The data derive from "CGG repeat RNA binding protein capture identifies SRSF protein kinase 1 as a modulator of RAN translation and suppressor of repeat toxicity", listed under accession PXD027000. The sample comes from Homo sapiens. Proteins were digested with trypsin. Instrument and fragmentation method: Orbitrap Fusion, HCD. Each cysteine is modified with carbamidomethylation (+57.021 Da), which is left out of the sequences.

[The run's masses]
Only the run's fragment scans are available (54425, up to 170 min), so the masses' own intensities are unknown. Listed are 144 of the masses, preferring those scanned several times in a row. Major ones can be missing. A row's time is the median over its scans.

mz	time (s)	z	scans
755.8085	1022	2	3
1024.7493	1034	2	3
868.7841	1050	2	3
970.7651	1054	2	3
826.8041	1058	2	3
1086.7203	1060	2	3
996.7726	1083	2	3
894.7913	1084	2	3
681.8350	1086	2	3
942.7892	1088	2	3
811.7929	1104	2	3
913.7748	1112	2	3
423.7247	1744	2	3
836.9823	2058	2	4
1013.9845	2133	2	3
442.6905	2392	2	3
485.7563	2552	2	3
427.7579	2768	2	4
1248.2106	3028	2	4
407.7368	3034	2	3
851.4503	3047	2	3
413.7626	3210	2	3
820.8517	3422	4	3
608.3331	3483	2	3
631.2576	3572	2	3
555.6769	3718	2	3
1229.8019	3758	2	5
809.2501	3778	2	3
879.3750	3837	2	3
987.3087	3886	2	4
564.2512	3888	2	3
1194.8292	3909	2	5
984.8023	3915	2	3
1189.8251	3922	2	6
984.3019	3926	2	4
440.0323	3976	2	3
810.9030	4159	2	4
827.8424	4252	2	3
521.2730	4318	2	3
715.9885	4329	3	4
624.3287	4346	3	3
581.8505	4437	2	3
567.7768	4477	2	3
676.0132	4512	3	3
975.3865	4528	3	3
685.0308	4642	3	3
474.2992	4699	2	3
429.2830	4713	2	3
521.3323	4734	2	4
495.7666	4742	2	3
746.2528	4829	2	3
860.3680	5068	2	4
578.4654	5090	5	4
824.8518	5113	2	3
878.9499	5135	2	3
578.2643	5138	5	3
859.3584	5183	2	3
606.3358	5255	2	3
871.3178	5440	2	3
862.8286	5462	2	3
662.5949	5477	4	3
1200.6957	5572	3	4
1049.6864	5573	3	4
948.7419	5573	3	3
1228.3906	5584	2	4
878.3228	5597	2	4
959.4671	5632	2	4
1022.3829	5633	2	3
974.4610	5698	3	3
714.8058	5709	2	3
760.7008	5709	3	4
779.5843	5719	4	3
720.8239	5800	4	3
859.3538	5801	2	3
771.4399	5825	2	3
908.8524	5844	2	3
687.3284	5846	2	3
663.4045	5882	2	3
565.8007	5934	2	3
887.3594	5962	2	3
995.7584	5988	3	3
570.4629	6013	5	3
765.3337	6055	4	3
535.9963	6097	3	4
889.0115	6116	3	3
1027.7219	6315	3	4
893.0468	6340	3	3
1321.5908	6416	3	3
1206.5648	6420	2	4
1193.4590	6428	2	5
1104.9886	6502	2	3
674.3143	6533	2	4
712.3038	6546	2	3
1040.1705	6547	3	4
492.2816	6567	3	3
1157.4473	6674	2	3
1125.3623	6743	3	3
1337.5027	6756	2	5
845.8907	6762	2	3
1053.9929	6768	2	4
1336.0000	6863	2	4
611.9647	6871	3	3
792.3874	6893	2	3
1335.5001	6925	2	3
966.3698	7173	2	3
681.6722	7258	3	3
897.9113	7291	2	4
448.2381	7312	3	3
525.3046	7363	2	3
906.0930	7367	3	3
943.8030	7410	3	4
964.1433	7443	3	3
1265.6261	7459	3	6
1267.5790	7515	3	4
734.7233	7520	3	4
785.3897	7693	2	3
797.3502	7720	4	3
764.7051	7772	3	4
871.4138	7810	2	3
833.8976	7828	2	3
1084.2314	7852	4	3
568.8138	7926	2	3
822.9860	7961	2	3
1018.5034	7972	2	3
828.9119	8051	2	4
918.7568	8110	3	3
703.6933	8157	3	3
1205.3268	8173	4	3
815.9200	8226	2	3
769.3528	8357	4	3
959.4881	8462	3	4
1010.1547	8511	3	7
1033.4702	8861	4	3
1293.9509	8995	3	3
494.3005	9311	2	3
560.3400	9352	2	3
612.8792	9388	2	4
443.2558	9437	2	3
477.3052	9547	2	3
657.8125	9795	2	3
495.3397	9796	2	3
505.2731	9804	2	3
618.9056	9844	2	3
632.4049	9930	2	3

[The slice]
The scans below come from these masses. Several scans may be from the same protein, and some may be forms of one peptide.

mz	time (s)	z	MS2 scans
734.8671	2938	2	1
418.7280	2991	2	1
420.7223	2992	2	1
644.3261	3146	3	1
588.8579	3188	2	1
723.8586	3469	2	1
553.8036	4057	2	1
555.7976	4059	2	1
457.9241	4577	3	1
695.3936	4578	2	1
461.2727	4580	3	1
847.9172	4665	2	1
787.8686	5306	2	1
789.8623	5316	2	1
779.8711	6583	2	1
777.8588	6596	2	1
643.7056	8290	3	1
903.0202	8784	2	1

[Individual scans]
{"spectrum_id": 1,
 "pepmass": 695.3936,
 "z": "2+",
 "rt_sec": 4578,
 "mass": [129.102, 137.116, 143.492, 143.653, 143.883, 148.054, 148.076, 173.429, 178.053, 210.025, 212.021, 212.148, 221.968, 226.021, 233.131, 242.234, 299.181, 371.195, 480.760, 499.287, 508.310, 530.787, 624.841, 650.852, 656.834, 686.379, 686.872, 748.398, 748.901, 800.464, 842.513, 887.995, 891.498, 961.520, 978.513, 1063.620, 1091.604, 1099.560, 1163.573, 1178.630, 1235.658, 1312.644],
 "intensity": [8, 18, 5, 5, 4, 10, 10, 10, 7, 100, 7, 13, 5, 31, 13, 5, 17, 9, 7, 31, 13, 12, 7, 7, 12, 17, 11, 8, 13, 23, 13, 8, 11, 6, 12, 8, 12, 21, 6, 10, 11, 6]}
Top candidate: LR[+10.0083]LDTGPQSLSGK[+8.0142]
Probability correct: 99%
Source protein: General transcription factor IIF subunit 1 (GTF2F1, P35269)
Ion assignments:
mz,ion
137.116,y1-H2O
212.148,y2
299.181,y3
480.760,b9-H2O^2
499.287,y5
508.310,b4
686.379,parent-H2O^2
686.872,parent-NH3^2
891.498,b8
978.513,b9
1091.604,b10
1178.630,b11
1235.658,b12

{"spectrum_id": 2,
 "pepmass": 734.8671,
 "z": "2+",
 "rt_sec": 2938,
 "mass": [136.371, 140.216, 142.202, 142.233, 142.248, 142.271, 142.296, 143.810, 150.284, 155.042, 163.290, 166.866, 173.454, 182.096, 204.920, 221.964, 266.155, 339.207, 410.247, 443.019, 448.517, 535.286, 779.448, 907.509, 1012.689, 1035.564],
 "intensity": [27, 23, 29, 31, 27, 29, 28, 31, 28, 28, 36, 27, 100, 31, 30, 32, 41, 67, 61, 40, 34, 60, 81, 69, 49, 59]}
Top candidate: ASM[+15.9949]QQQQQLASAR[+6.0201]
Probability correct: 85%
Source protein: Chromatin target of PRMT1 protein (CHTOP, Q9Y3Y2)
Ion assignments:
mz,ion
339.207,y3
410.247,y4
779.448,y7
907.509,y8
1035.564,y9

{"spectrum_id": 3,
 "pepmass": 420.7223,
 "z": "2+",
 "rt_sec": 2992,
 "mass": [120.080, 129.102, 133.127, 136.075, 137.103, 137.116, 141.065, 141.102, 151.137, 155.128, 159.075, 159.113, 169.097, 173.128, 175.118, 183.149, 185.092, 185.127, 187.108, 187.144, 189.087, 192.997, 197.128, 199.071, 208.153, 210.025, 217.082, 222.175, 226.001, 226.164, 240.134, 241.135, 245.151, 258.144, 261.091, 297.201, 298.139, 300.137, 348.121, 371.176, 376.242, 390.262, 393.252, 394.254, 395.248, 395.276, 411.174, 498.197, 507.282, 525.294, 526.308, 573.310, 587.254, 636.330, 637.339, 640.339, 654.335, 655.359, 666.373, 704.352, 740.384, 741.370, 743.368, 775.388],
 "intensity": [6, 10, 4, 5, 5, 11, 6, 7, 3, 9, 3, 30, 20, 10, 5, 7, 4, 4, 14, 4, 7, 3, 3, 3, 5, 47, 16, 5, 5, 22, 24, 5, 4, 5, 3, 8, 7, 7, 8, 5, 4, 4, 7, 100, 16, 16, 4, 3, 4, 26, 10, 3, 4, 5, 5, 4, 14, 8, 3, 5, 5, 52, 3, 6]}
Top candidate: VSEMPAAK[+8.0142]
Probability correct: 99%
Source protein: General transcription factor IIF subunit 1 (GTF2F1, P35269)
Ion assignments:
mz,ion
137.116,y1-H2O
155.128,y1
159.113,a2
169.097,b2-H2O
187.108,b2
189.087,int. SE-CO
199.071,int. SE-H2O
208.153,y2-H2O
217.082,int. SE
226.164,y2
240.134,int. PAA
261.091,int. EM
297.201,y3
298.139,b3-H2O
300.137,int. MPA
348.121,int. SEM
371.176,int. MPAA
376.242,y4-H2O
394.254,y4
525.294,y5
636.330,y6-H2O
654.335,y6
741.370,y7

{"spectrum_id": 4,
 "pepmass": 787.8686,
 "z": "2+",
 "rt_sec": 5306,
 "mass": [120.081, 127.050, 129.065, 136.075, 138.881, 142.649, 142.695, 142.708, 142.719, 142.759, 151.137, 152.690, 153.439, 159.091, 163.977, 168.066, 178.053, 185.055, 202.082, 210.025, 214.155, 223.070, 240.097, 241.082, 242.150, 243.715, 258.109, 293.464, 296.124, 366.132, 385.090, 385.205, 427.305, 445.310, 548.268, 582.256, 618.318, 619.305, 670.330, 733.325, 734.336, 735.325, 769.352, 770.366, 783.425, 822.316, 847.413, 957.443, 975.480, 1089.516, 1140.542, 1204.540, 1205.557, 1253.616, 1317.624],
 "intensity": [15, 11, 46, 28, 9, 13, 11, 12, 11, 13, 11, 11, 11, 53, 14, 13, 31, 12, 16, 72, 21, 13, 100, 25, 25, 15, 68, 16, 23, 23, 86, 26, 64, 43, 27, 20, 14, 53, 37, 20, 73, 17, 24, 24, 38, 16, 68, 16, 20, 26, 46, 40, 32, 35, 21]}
Top candidate: EQLDNQLDAYM[+15.9949]SK[+4.0251]
Probability correct: 99%
Source protein: Chromatin target of PRMT1 protein (CHTOP, Q9Y3Y2)
Ion assignments:
mz,ion
136.075,immonium Y
151.137,y1
240.097,b2-H2O
241.082,b2-NH3
258.109,b2
385.205,y3
548.268,y4
582.256,b5-H2O
619.305,y5
670.330,y6-CH4SO
734.336,y6
847.413,y7
975.480,y8
1089.516,y9
1140.542,y10-CH4SO
1204.540,y10
1317.624,y11

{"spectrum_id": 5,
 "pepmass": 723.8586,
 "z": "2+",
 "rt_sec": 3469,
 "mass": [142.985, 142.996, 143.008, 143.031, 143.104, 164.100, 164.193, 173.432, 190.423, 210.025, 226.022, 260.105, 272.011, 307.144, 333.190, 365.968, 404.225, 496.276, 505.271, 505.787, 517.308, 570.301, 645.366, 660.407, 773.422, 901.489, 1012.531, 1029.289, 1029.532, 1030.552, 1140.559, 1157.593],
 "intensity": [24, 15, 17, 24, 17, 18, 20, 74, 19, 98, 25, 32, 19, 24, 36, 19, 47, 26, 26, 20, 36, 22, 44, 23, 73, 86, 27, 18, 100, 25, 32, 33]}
Top candidate: ASMQQQQQLASAR
Probability correct: 99%
Source protein: Chromatin target of PRMT1 protein (CHTOP, Q9Y3Y2)
Ion assignments:
mz,ion
260.105,int. MQ
333.190,y3
404.225,y4
517.308,y5
570.301,y10-H2O^2
645.366,y6
773.422,y7
901.489,y8
1012.531,y9-NH3
1029.532,y9
1140.559,y10-NH3
1157.593,y10

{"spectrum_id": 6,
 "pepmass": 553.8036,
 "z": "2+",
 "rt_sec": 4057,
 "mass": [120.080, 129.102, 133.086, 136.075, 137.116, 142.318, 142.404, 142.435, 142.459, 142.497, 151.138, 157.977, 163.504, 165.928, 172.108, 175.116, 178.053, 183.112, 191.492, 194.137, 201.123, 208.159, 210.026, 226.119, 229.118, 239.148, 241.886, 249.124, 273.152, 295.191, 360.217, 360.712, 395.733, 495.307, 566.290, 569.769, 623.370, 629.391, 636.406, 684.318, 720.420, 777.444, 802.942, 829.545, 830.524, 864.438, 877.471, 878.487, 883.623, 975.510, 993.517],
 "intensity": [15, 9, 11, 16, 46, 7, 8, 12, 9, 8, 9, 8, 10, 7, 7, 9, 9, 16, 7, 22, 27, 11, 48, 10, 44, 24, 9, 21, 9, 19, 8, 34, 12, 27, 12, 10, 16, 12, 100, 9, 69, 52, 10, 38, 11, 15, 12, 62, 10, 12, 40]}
Top candidate: LDTGPQSLSGK[+4.0251]
Probability correct: 99%
Source protein: General transcription factor IIF subunit 1 (GTF2F1, P35269)
Ion assignments:
mz,ion
151.138,y1
201.123,a2
208.159,y2
226.119,int. PQ
229.118,b2
239.148,y5-H2O^2
295.191,y3
360.712,y7^2
495.307,y5
623.370,y6
720.420,y7
777.444,y8
878.487,y9
975.510,y10-H2O
993.517,y10

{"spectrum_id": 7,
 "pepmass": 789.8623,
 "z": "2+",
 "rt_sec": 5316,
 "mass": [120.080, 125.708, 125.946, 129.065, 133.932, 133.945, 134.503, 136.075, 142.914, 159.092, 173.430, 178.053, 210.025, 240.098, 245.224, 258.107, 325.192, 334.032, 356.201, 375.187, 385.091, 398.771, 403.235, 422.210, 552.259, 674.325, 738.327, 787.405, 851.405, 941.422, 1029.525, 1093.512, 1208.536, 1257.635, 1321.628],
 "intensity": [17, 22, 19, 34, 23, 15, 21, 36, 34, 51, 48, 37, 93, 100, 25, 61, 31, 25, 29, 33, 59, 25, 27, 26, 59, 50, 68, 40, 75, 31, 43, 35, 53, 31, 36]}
Compared with scan 4, this peptide measures about 3.99 Da heavier. Shared peaks include scan 4's b2. Moved by the same mass: that scan's y4 to 552.259, y6 to 738.327, y7 to 851.405, y9 to 1093.512, y10 to 1208.536.
Top candidate: EQLDNQLDAYM[+15.9949]SK[+8.0142]
Probability correct: 99%
Source protein: Chromatin target of PRMT1 protein (CHTOP, Q9Y3Y2)
Ion assignments:
mz,ion
136.075,immonium Y
240.098,b2-H2O
258.107,b2
552.259,y4
674.325,y6-CH4SO
738.327,y6
787.405,y7-CH4SO
851.405,y7
1093.512,y9
1208.536,y10
1321.628,y11

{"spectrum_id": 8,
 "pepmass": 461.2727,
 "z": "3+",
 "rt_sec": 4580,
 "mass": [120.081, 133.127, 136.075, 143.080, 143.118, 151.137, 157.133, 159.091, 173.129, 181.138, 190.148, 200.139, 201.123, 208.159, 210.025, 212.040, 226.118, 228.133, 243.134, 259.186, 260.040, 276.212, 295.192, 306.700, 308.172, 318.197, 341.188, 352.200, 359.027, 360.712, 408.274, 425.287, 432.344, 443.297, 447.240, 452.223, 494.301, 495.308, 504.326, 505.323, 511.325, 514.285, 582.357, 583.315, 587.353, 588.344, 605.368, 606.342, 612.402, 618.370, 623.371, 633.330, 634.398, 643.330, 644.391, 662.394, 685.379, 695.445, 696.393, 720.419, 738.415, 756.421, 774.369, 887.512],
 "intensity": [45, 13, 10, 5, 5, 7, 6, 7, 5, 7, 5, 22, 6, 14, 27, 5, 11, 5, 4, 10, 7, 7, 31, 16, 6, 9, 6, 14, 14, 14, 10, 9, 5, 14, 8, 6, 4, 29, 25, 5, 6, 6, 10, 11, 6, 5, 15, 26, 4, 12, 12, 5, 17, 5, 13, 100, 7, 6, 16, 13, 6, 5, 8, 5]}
Relative to scan 6, the neutral mass is about 275.20 Da heavier. Recurring here: that scan's y1, y2, y3, y5, y6, y7 and y7^2. Moved by the same mass: that scan's b2 to 504.326 (b4 here).
Top candidate: LR[+6.0201]LDTGPQSLSGK[+4.0251]
Probability correct: 99%
Source protein: General transcription factor IIF subunit 1 (GTF2F1, P35269)
Ion assignments:
mz,ion
133.127,y1-H2O
151.137,y1
173.129,int. SL-CO
190.148,y2-H2O
201.123,int. SL
208.159,y2
226.118,int. PQ
259.186,b2-NH3
276.212,b2
295.192,y3
352.200,y7-NH3^2
360.712,y7^2
408.274,y4
495.308,y5
504.326,b4
587.353,b5-H2O
588.344,b5-NH3
605.368,b5
606.342,y6-NH3
623.371,y6
634.398,a6
644.391,b6-H2O
662.394,b6
720.419,y7
887.512,b8

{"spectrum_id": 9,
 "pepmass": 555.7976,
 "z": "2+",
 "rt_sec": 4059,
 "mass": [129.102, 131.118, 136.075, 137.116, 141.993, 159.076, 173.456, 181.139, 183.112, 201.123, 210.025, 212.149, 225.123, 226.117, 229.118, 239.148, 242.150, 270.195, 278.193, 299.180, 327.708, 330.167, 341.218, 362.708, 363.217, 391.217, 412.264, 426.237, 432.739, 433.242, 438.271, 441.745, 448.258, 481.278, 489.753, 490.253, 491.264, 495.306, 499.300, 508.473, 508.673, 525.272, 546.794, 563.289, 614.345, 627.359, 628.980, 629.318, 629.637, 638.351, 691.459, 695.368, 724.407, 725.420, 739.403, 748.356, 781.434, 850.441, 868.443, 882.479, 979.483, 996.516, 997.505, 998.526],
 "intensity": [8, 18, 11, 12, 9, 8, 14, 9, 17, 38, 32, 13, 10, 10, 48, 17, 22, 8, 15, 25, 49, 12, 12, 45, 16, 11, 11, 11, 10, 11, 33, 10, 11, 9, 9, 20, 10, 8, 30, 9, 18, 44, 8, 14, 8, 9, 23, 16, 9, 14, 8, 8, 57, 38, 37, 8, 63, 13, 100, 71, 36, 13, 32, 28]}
Against scan 6, this peptide measures about 3.99 Da heavier. Shared peaks include scan 6's b2. Shifted by that mass: that scan's y2 to 212.149, y3 to 299.180, y5 to 499.300, y6 to 627.359, y7 to 724.407.
Top candidate: LDTGPQSLSGK[+8.0142]
Probability correct: 99%
Source protein: General transcription factor IIF subunit 1 (GTF2F1, P35269)
Ion assignments:
mz,ion
137.116,y1-H2O
159.076,int. TG
201.123,a2
212.149,y2
226.117,int. PQ
229.118,b2
299.180,y3
330.167,b3
362.708,y7^2
391.217,y8^2
412.264,y4
426.237,int. PQSL
432.739,y9-H2O^2
433.242,y9-H2O^2+i
441.745,y9^2
481.278,y5-H2O
490.253,y10-H2O^2
499.300,y5
546.794,parent-H2O^2
627.359,y6
724.407,y7
781.434,y8
882.479,y9
979.483,y10-H2O
997.505,y10

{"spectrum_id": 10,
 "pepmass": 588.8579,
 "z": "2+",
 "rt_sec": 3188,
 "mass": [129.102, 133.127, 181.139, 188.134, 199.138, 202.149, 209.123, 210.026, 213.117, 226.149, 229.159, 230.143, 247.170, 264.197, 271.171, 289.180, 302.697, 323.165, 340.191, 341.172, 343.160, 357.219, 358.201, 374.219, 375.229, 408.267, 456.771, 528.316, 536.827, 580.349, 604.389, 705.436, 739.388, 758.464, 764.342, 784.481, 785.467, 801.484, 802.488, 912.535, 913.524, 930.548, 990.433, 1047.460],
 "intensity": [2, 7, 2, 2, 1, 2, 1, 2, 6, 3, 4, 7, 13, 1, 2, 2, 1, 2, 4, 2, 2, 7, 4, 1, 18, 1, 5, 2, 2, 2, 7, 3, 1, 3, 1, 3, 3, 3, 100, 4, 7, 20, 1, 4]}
Top candidate: NK[+4.0251]QPTPVNIR[+6.0201]
Probability correct: 99%
Source protein: Chromatin target of PRMT1 protein (CHTOP, Q9Y3Y2)
Ion assignments:
mz,ion
181.139,y1
229.159,b2-H2O
230.143,b2-NH3
247.170,b2
302.697,y5^2
357.219,b3-H2O
358.201,b3-NH3
375.229,b3
408.267,y3
456.771,y8-H2O^2
580.349,parent-NH3^2
604.389,y5
705.436,y6
784.481,y7-H2O
785.467,y7-NH3
802.488,y7
912.535,y8-H2O
913.524,y8-NH3
930.548,y8

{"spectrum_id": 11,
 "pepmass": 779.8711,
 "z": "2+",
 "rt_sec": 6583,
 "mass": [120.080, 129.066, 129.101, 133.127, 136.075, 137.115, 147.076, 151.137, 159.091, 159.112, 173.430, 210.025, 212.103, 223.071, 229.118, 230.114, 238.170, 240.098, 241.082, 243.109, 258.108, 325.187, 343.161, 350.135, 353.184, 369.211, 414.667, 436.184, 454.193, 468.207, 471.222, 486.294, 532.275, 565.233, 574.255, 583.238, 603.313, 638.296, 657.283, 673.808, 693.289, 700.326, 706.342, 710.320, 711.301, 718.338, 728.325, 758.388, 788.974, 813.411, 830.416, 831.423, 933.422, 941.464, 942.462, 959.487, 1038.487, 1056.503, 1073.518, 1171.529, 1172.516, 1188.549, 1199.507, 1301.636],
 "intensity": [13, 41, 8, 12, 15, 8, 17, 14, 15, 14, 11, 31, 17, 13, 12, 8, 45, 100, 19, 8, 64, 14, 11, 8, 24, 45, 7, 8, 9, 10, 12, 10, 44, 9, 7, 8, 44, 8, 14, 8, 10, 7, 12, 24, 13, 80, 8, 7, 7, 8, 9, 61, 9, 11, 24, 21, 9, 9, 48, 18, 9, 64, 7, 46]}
Against scan 4, the neutral mass is about 16.00 Da lighter. The peaks in common include that scan's b2 and y1. Moved by the same mass: scan 4's y3 to 369.211, y4 to 532.275, y5 to 603.313, y6 to 718.338, y7 to 831.423.
Top candidate: EQLDNQLDAYMSK[+4.0251]
Probability correct: 99%
Source protein: Chromatin target of PRMT1 protein (CHTOP, Q9Y3Y2)
Ion assignments:
mz,ion
133.127,y1-H2O
136.075,immonium Y
151.137,y1
229.118,int. LD
230.114,a2
238.170,y2
240.098,b2-H2O
241.082,b2-NH3
243.109,int. NQ
258.108,b2
343.161,int. LDN
350.135,int. DAY
353.184,b3-H2O
369.211,y3
468.207,b4-H2O
471.222,int. QLDN
532.275,y4
583.238,b5-NH3
603.313,y5
700.326,y6-H2O
706.342,y12-H2O^2
710.320,b6-H2O
711.301,b6-NH3
718.338,y6
728.325,b6
813.411,y7-H2O
831.423,y7
941.464,y8-H2O
942.462,y8-NH3
959.487,y8
1056.503,y9-NH3
1073.518,y9
1171.529,y10-NH3
1172.516,b10-H2O
1188.549,y10
1301.636,y11

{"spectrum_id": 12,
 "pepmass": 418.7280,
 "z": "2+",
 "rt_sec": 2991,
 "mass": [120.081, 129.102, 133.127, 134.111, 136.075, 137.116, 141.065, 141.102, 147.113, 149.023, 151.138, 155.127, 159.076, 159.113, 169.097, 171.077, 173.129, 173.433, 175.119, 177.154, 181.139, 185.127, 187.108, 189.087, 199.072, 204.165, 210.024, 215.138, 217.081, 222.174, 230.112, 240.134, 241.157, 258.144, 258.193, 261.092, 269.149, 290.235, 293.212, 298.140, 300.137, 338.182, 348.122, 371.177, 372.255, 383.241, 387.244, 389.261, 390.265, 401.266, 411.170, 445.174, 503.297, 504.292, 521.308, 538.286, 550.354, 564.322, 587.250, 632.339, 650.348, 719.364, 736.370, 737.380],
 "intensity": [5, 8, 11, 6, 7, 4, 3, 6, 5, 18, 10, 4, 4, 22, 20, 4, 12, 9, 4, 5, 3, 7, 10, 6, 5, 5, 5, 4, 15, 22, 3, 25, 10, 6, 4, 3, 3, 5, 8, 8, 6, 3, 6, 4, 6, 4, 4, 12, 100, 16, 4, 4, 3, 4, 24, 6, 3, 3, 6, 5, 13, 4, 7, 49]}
Compared with scan 3, the neutral mass is about 3.99 Da lighter. Shared peaks include scan 3's b2. Moved by the same mass: scan 3's y1 to 151.138, y2 to 222.174, y3 to 293.212, y4 to 390.265, y5 to 521.308.
Top candidate: VSEMPAAK[+4.0251]
Probability correct: 99%
Source protein: General transcription factor IIF subunit 1 (GTF2F1, P35269)
Ion assignments:
mz,ion
133.127,y1-H2O
134.111,y1-NH3
151.138,y1
159.113,a2
169.097,b2-H2O
187.108,b2
189.087,int. SE-CO
199.072,int. SE-H2O
204.165,y2-H2O
217.081,int. SE
222.174,y2
240.134,int. PAA
261.092,int. EM
293.212,y3
298.140,b3-H2O
300.137,int. MPA
348.122,int. SEM
371.177,int. MPAA
372.255,y4-H2O
390.265,y4
445.174,int. SEMP
521.308,y5
632.339,y6-H2O
650.348,y6
719.364,y7-H2O
737.380,y7

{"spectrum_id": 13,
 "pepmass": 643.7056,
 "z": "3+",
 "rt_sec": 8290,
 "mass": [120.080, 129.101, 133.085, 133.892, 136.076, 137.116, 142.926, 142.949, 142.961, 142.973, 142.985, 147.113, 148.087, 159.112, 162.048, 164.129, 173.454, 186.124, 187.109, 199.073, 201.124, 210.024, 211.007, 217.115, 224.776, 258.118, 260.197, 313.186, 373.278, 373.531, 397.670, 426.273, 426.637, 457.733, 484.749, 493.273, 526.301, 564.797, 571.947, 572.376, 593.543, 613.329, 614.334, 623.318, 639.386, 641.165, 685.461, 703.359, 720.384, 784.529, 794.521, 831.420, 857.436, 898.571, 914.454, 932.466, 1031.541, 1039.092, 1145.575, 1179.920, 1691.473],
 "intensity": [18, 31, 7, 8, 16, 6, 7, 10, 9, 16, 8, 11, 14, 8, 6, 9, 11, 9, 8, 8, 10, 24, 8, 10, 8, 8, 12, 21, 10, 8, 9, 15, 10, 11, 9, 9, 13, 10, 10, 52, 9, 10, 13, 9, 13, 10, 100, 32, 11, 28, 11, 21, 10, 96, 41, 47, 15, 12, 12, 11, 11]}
Top candidate: KTGLSSEQTVNVLAQILK
Probability correct: 99%
Source protein: General transcription factor IIF subunit 1 (GTF2F1, P35269)
Ion assignments:
mz,ion
129.101,y1-H2O
147.113,y1
201.124,int. LS
260.197,y2
313.186,int. VNV
373.278,y3
426.273,int. VNVL
457.733,b9-H2O^2
572.376,y5
685.461,y6
703.359,b7
784.529,y7
831.420,b8
898.571,y8
914.454,b9-H2O
932.466,b9
1031.541,b10
1145.575,b11

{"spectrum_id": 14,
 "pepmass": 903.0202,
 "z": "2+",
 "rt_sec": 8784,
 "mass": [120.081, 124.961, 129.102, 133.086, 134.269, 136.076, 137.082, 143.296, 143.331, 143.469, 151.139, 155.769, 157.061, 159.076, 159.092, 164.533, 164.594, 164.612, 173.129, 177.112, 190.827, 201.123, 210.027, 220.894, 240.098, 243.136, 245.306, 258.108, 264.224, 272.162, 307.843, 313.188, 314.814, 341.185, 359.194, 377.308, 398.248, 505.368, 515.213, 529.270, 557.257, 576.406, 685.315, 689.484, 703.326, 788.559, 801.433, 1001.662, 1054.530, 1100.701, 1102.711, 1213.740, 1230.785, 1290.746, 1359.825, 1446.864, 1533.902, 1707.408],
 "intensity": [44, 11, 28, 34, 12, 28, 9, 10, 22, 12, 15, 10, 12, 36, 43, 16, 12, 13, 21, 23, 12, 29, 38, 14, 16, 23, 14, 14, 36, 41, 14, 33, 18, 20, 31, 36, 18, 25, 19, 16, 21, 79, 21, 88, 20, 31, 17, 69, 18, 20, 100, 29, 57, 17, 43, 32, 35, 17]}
Top candidate: TGLSSEQTVNVLAQILK[+4.0251]
Probability correct: 99%
Source protein: General transcription factor IIF subunit 1 (GTF2F1, P35269)
Ion assignments:
mz,ion
151.139,y1
159.076,b2
173.129,int. LS-CO
201.123,int. LS
240.098,int. EQ-H2O
258.108,int. EQ
264.224,y2
272.162,b3
313.188,int. VNV
341.185,b4-H2O
359.194,b4
377.308,y3
505.368,y4
557.257,b6-H2O
576.406,y5
685.315,b7-H2O
689.484,y6
703.326,b7
788.559,y7
1001.662,y9
1102.711,y10
1213.740,y11-NH3
1230.785,y11
1359.825,y12
1446.864,y13
1533.902,y14

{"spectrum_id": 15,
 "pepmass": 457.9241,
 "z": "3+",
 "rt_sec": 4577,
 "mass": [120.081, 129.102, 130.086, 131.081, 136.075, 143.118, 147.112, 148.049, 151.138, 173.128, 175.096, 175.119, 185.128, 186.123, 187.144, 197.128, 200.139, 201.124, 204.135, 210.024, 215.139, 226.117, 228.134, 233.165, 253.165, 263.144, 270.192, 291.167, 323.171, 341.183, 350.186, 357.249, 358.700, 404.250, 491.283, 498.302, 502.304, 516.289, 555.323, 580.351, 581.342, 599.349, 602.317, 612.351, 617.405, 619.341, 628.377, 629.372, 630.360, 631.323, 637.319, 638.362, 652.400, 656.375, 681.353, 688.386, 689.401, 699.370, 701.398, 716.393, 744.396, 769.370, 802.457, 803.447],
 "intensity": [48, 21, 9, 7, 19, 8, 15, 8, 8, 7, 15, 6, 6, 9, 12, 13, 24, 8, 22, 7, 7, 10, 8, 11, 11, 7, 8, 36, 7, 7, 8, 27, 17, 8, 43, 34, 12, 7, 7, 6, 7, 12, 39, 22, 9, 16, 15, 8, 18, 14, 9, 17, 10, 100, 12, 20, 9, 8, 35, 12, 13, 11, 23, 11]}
Top candidate: LRLDTGPQSLSGK
Probability correct: 99%
Source protein: General transcription factor IIF subunit 1 (GTF2F1, P35269)
Ion assignments:
mz,ion
129.102,y1-H2O
130.086,y1-NH3
147.112,y1
173.128,int. SL-CO
186.123,y2-H2O
201.124,int. SL
204.135,y2
226.117,int. PQ
253.165,b2-NH3
270.192,b2
291.167,y3
350.186,y7-NH3^2
358.700,y7^2
404.250,y4
491.283,y5
498.302,b4
581.342,b5-H2O
599.349,b5
602.317,y6-NH3
619.341,y6
628.377,a6
638.362,b6-H2O
656.375,b6
699.370,y7-NH3
716.393,y7

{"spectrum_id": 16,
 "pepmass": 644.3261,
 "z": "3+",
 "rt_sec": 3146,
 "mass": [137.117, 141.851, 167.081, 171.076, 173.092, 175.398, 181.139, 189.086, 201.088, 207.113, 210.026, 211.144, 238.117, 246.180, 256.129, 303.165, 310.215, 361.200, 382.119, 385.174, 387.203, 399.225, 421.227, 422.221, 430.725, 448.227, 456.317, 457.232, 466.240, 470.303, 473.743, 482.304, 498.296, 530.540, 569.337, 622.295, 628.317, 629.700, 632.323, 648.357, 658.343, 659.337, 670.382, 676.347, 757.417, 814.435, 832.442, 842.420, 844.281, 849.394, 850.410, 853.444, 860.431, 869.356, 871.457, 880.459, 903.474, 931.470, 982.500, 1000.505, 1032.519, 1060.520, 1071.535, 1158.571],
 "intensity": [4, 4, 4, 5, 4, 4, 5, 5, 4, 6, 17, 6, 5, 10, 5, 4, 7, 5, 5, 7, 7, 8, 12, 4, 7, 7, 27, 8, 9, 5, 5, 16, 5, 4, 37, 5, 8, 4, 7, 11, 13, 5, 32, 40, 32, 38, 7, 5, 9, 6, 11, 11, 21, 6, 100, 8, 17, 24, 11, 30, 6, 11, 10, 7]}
Top candidate: GNSR[+6.0201]PGTPSAEGGSTSSTLR[+6.0201]
Probability correct: 99%
Source protein: General transcription factor IIF subunit 1 (GTF2F1, P35269)
Ion assignments:
mz,ion
171.076,int. ST-H2O
173.092,int. AE-CO
181.139,y1
189.086,int. ST
201.088,int. AE
238.117,int. PGT-H2O
256.129,int. PGT
385.174,int. PSAE
387.203,b8^2
421.227,b4
430.725,b9^2
457.232,b10-H2O^2
466.240,b10^2
482.304,y4
569.337,y5
622.295,b14-H2O^2
628.317,y13^2
648.357,a7
658.343,b7-H2O
670.382,y6
676.347,b7
757.417,y7
814.435,y8
832.442,a9
842.420,b9-H2O
853.444,y9-H2O
860.431,b9
871.457,y9
880.459,y18^2
903.474,a10
931.470,b10
982.500,y10-H2O
1000.505,y10
1032.519,a11
1060.520,b11
1071.535,y11
1158.571,y12

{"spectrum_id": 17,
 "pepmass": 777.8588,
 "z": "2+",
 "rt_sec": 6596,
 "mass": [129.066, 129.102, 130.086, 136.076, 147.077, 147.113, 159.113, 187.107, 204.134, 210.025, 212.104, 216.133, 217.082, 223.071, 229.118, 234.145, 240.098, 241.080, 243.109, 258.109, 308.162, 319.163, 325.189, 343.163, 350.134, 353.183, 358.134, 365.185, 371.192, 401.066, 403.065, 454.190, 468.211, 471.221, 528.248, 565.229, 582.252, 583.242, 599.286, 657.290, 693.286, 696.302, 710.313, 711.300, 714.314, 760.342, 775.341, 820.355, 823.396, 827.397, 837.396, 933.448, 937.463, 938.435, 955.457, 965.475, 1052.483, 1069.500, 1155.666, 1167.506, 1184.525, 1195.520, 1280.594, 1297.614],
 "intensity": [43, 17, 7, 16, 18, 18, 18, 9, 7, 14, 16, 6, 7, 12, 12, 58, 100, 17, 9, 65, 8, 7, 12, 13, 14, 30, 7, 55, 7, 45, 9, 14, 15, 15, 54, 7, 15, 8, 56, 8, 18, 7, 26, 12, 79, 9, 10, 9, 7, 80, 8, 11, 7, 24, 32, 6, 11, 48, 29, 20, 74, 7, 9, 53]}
Against scan 11, the neutral mass is about 4.02 Da lighter. Recurring here: scan 11's b2. Shifted by that mass: scan 11's y1 to 147.113, y2 to 234.145, y3 to 365.185, y4 to 528.248, y5 to 599.286.
Top candidate: EQLDNQLDAYMSK
Probability correct: 99%
Source protein: Chromatin target of PRMT1 protein (CHTOP, Q9Y3Y2)
Ion assignments:
mz,ion
129.102,y1-H2O
130.086,y1-NH3
136.076,immonium Y
147.113,y1
216.133,y2-H2O
229.118,int. LD
234.145,y2
240.098,b2-H2O
241.080,b2-NH3
243.109,int. NQ
258.109,b2
343.163,int. LDN
350.134,int. DAY
353.183,b3-H2O
358.134,int. DNQ
365.185,y3
371.192,b3
468.211,b4-H2O
471.221,int. QLDN
528.248,y4
582.252,b5-H2O
599.286,y5
696.302,y6-H2O
710.313,b6-H2O
711.300,b6-NH3
714.314,y6
823.396,b7-H2O
827.397,y7
955.457,y8
1069.500,y9
1167.506,y10-NH3
1184.525,y10
1280.594,y11-NH3
1297.614,y11

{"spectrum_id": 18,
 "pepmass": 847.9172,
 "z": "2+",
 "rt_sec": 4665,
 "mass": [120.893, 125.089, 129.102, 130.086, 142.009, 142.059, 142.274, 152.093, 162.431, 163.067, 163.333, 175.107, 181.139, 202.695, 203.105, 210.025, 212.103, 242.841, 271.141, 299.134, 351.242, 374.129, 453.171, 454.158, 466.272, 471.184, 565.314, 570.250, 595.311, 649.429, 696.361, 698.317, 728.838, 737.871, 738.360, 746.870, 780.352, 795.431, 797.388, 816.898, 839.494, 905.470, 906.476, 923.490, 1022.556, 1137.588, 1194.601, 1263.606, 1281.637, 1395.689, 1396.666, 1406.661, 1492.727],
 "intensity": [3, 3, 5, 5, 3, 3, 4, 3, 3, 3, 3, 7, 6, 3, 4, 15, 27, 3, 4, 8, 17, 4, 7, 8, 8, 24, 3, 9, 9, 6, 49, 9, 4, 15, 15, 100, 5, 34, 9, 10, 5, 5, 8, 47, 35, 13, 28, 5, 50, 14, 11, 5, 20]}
Top candidate: TTPNSGDVQVTEDAVR[+6.0201]
Probability correct: 99%
Source protein: General transcription factor IIF subunit 1 (GTF2F1, P35269)
Ion assignments:
mz,ion
175.107,a2
181.139,y1
203.105,b2
212.103,int. PN
299.134,int. PNS
351.242,y3
374.129,int. NSGD
466.272,y4
471.184,int. PNSGD
570.250,int. PNSGDV
595.311,y5
696.361,y6
737.871,y14-H2O^2
738.360,y14-NH3^2
746.870,y14^2
795.431,y7
797.388,y15^2
905.470,y8-H2O
906.476,y8-NH3
923.490,y8
1022.556,y9
1137.588,y10
1194.601,y11
1263.606,y12-H2O
1281.637,y12
1395.689,y13
1492.727,y14

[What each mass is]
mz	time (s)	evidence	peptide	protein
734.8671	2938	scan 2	ASM[+15.9949]QQQQQLASAR[+6.0201]	CHTOP
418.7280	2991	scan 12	VSEMPAAK[+4.0251]	GTF2F1
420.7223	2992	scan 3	VSEMPAAK[+8.0142]	GTF2F1
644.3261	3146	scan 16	GNSR[+6.0201]PGTPSAEGGSTSSTLR[+6.0201]	GTF2F1
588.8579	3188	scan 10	NK[+4.0251]QPTPVNIR[+6.0201]	CHTOP
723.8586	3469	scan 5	ASMQQQQQLASAR	CHTOP
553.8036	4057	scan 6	LDTGPQSLSGK[+4.0251]	GTF2F1
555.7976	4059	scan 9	LDTGPQSLSGK[+8.0142]	GTF2F1
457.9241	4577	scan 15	LRLDTGPQSLSGK	GTF2F1
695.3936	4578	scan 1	LR[+10.0083]LDTGPQSLSGK[+8.0142]	GTF2F1
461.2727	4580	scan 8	LR[+6.0201]LDTGPQSLSGK[+4.0251]	GTF2F1
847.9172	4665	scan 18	TTPNSGDVQVTEDAVR[+6.0201]	GTF2F1
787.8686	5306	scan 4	EQLDNQLDAYM[+15.9949]SK[+4.0251]	CHTOP
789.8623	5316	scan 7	EQLDNQLDAYM[+15.9949]SK[+8.0142]	CHTOP
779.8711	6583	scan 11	EQLDNQLDAYMSK[+4.0251]	CHTOP
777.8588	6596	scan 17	EQLDNQLDAYMSK	CHTOP
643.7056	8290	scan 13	KTGLSSEQTVNVLAQILK	GTF2F1
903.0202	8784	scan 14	TGLSSEQTVNVLAQILK[+4.0251]	GTF2F1

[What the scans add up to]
- Scans 1, 3, 6, 8, 9, 12, 13, 14, 15, 16 and 18: 7 peptides of General transcription factor IIF subunit 1 (GTF2F1, P35269). These scans cover residues 383-402, 414-421, 423-435, 445-460 and 481-498 of its 517 residues.
- Scans 2, 4, 5, 7, 10, 11 and 17: 3 peptides of Chromatin target of PRMT1 protein (CHTOP, Q9Y3Y2). These scans cover residues 29-51 and 214-226 of its 248 residues.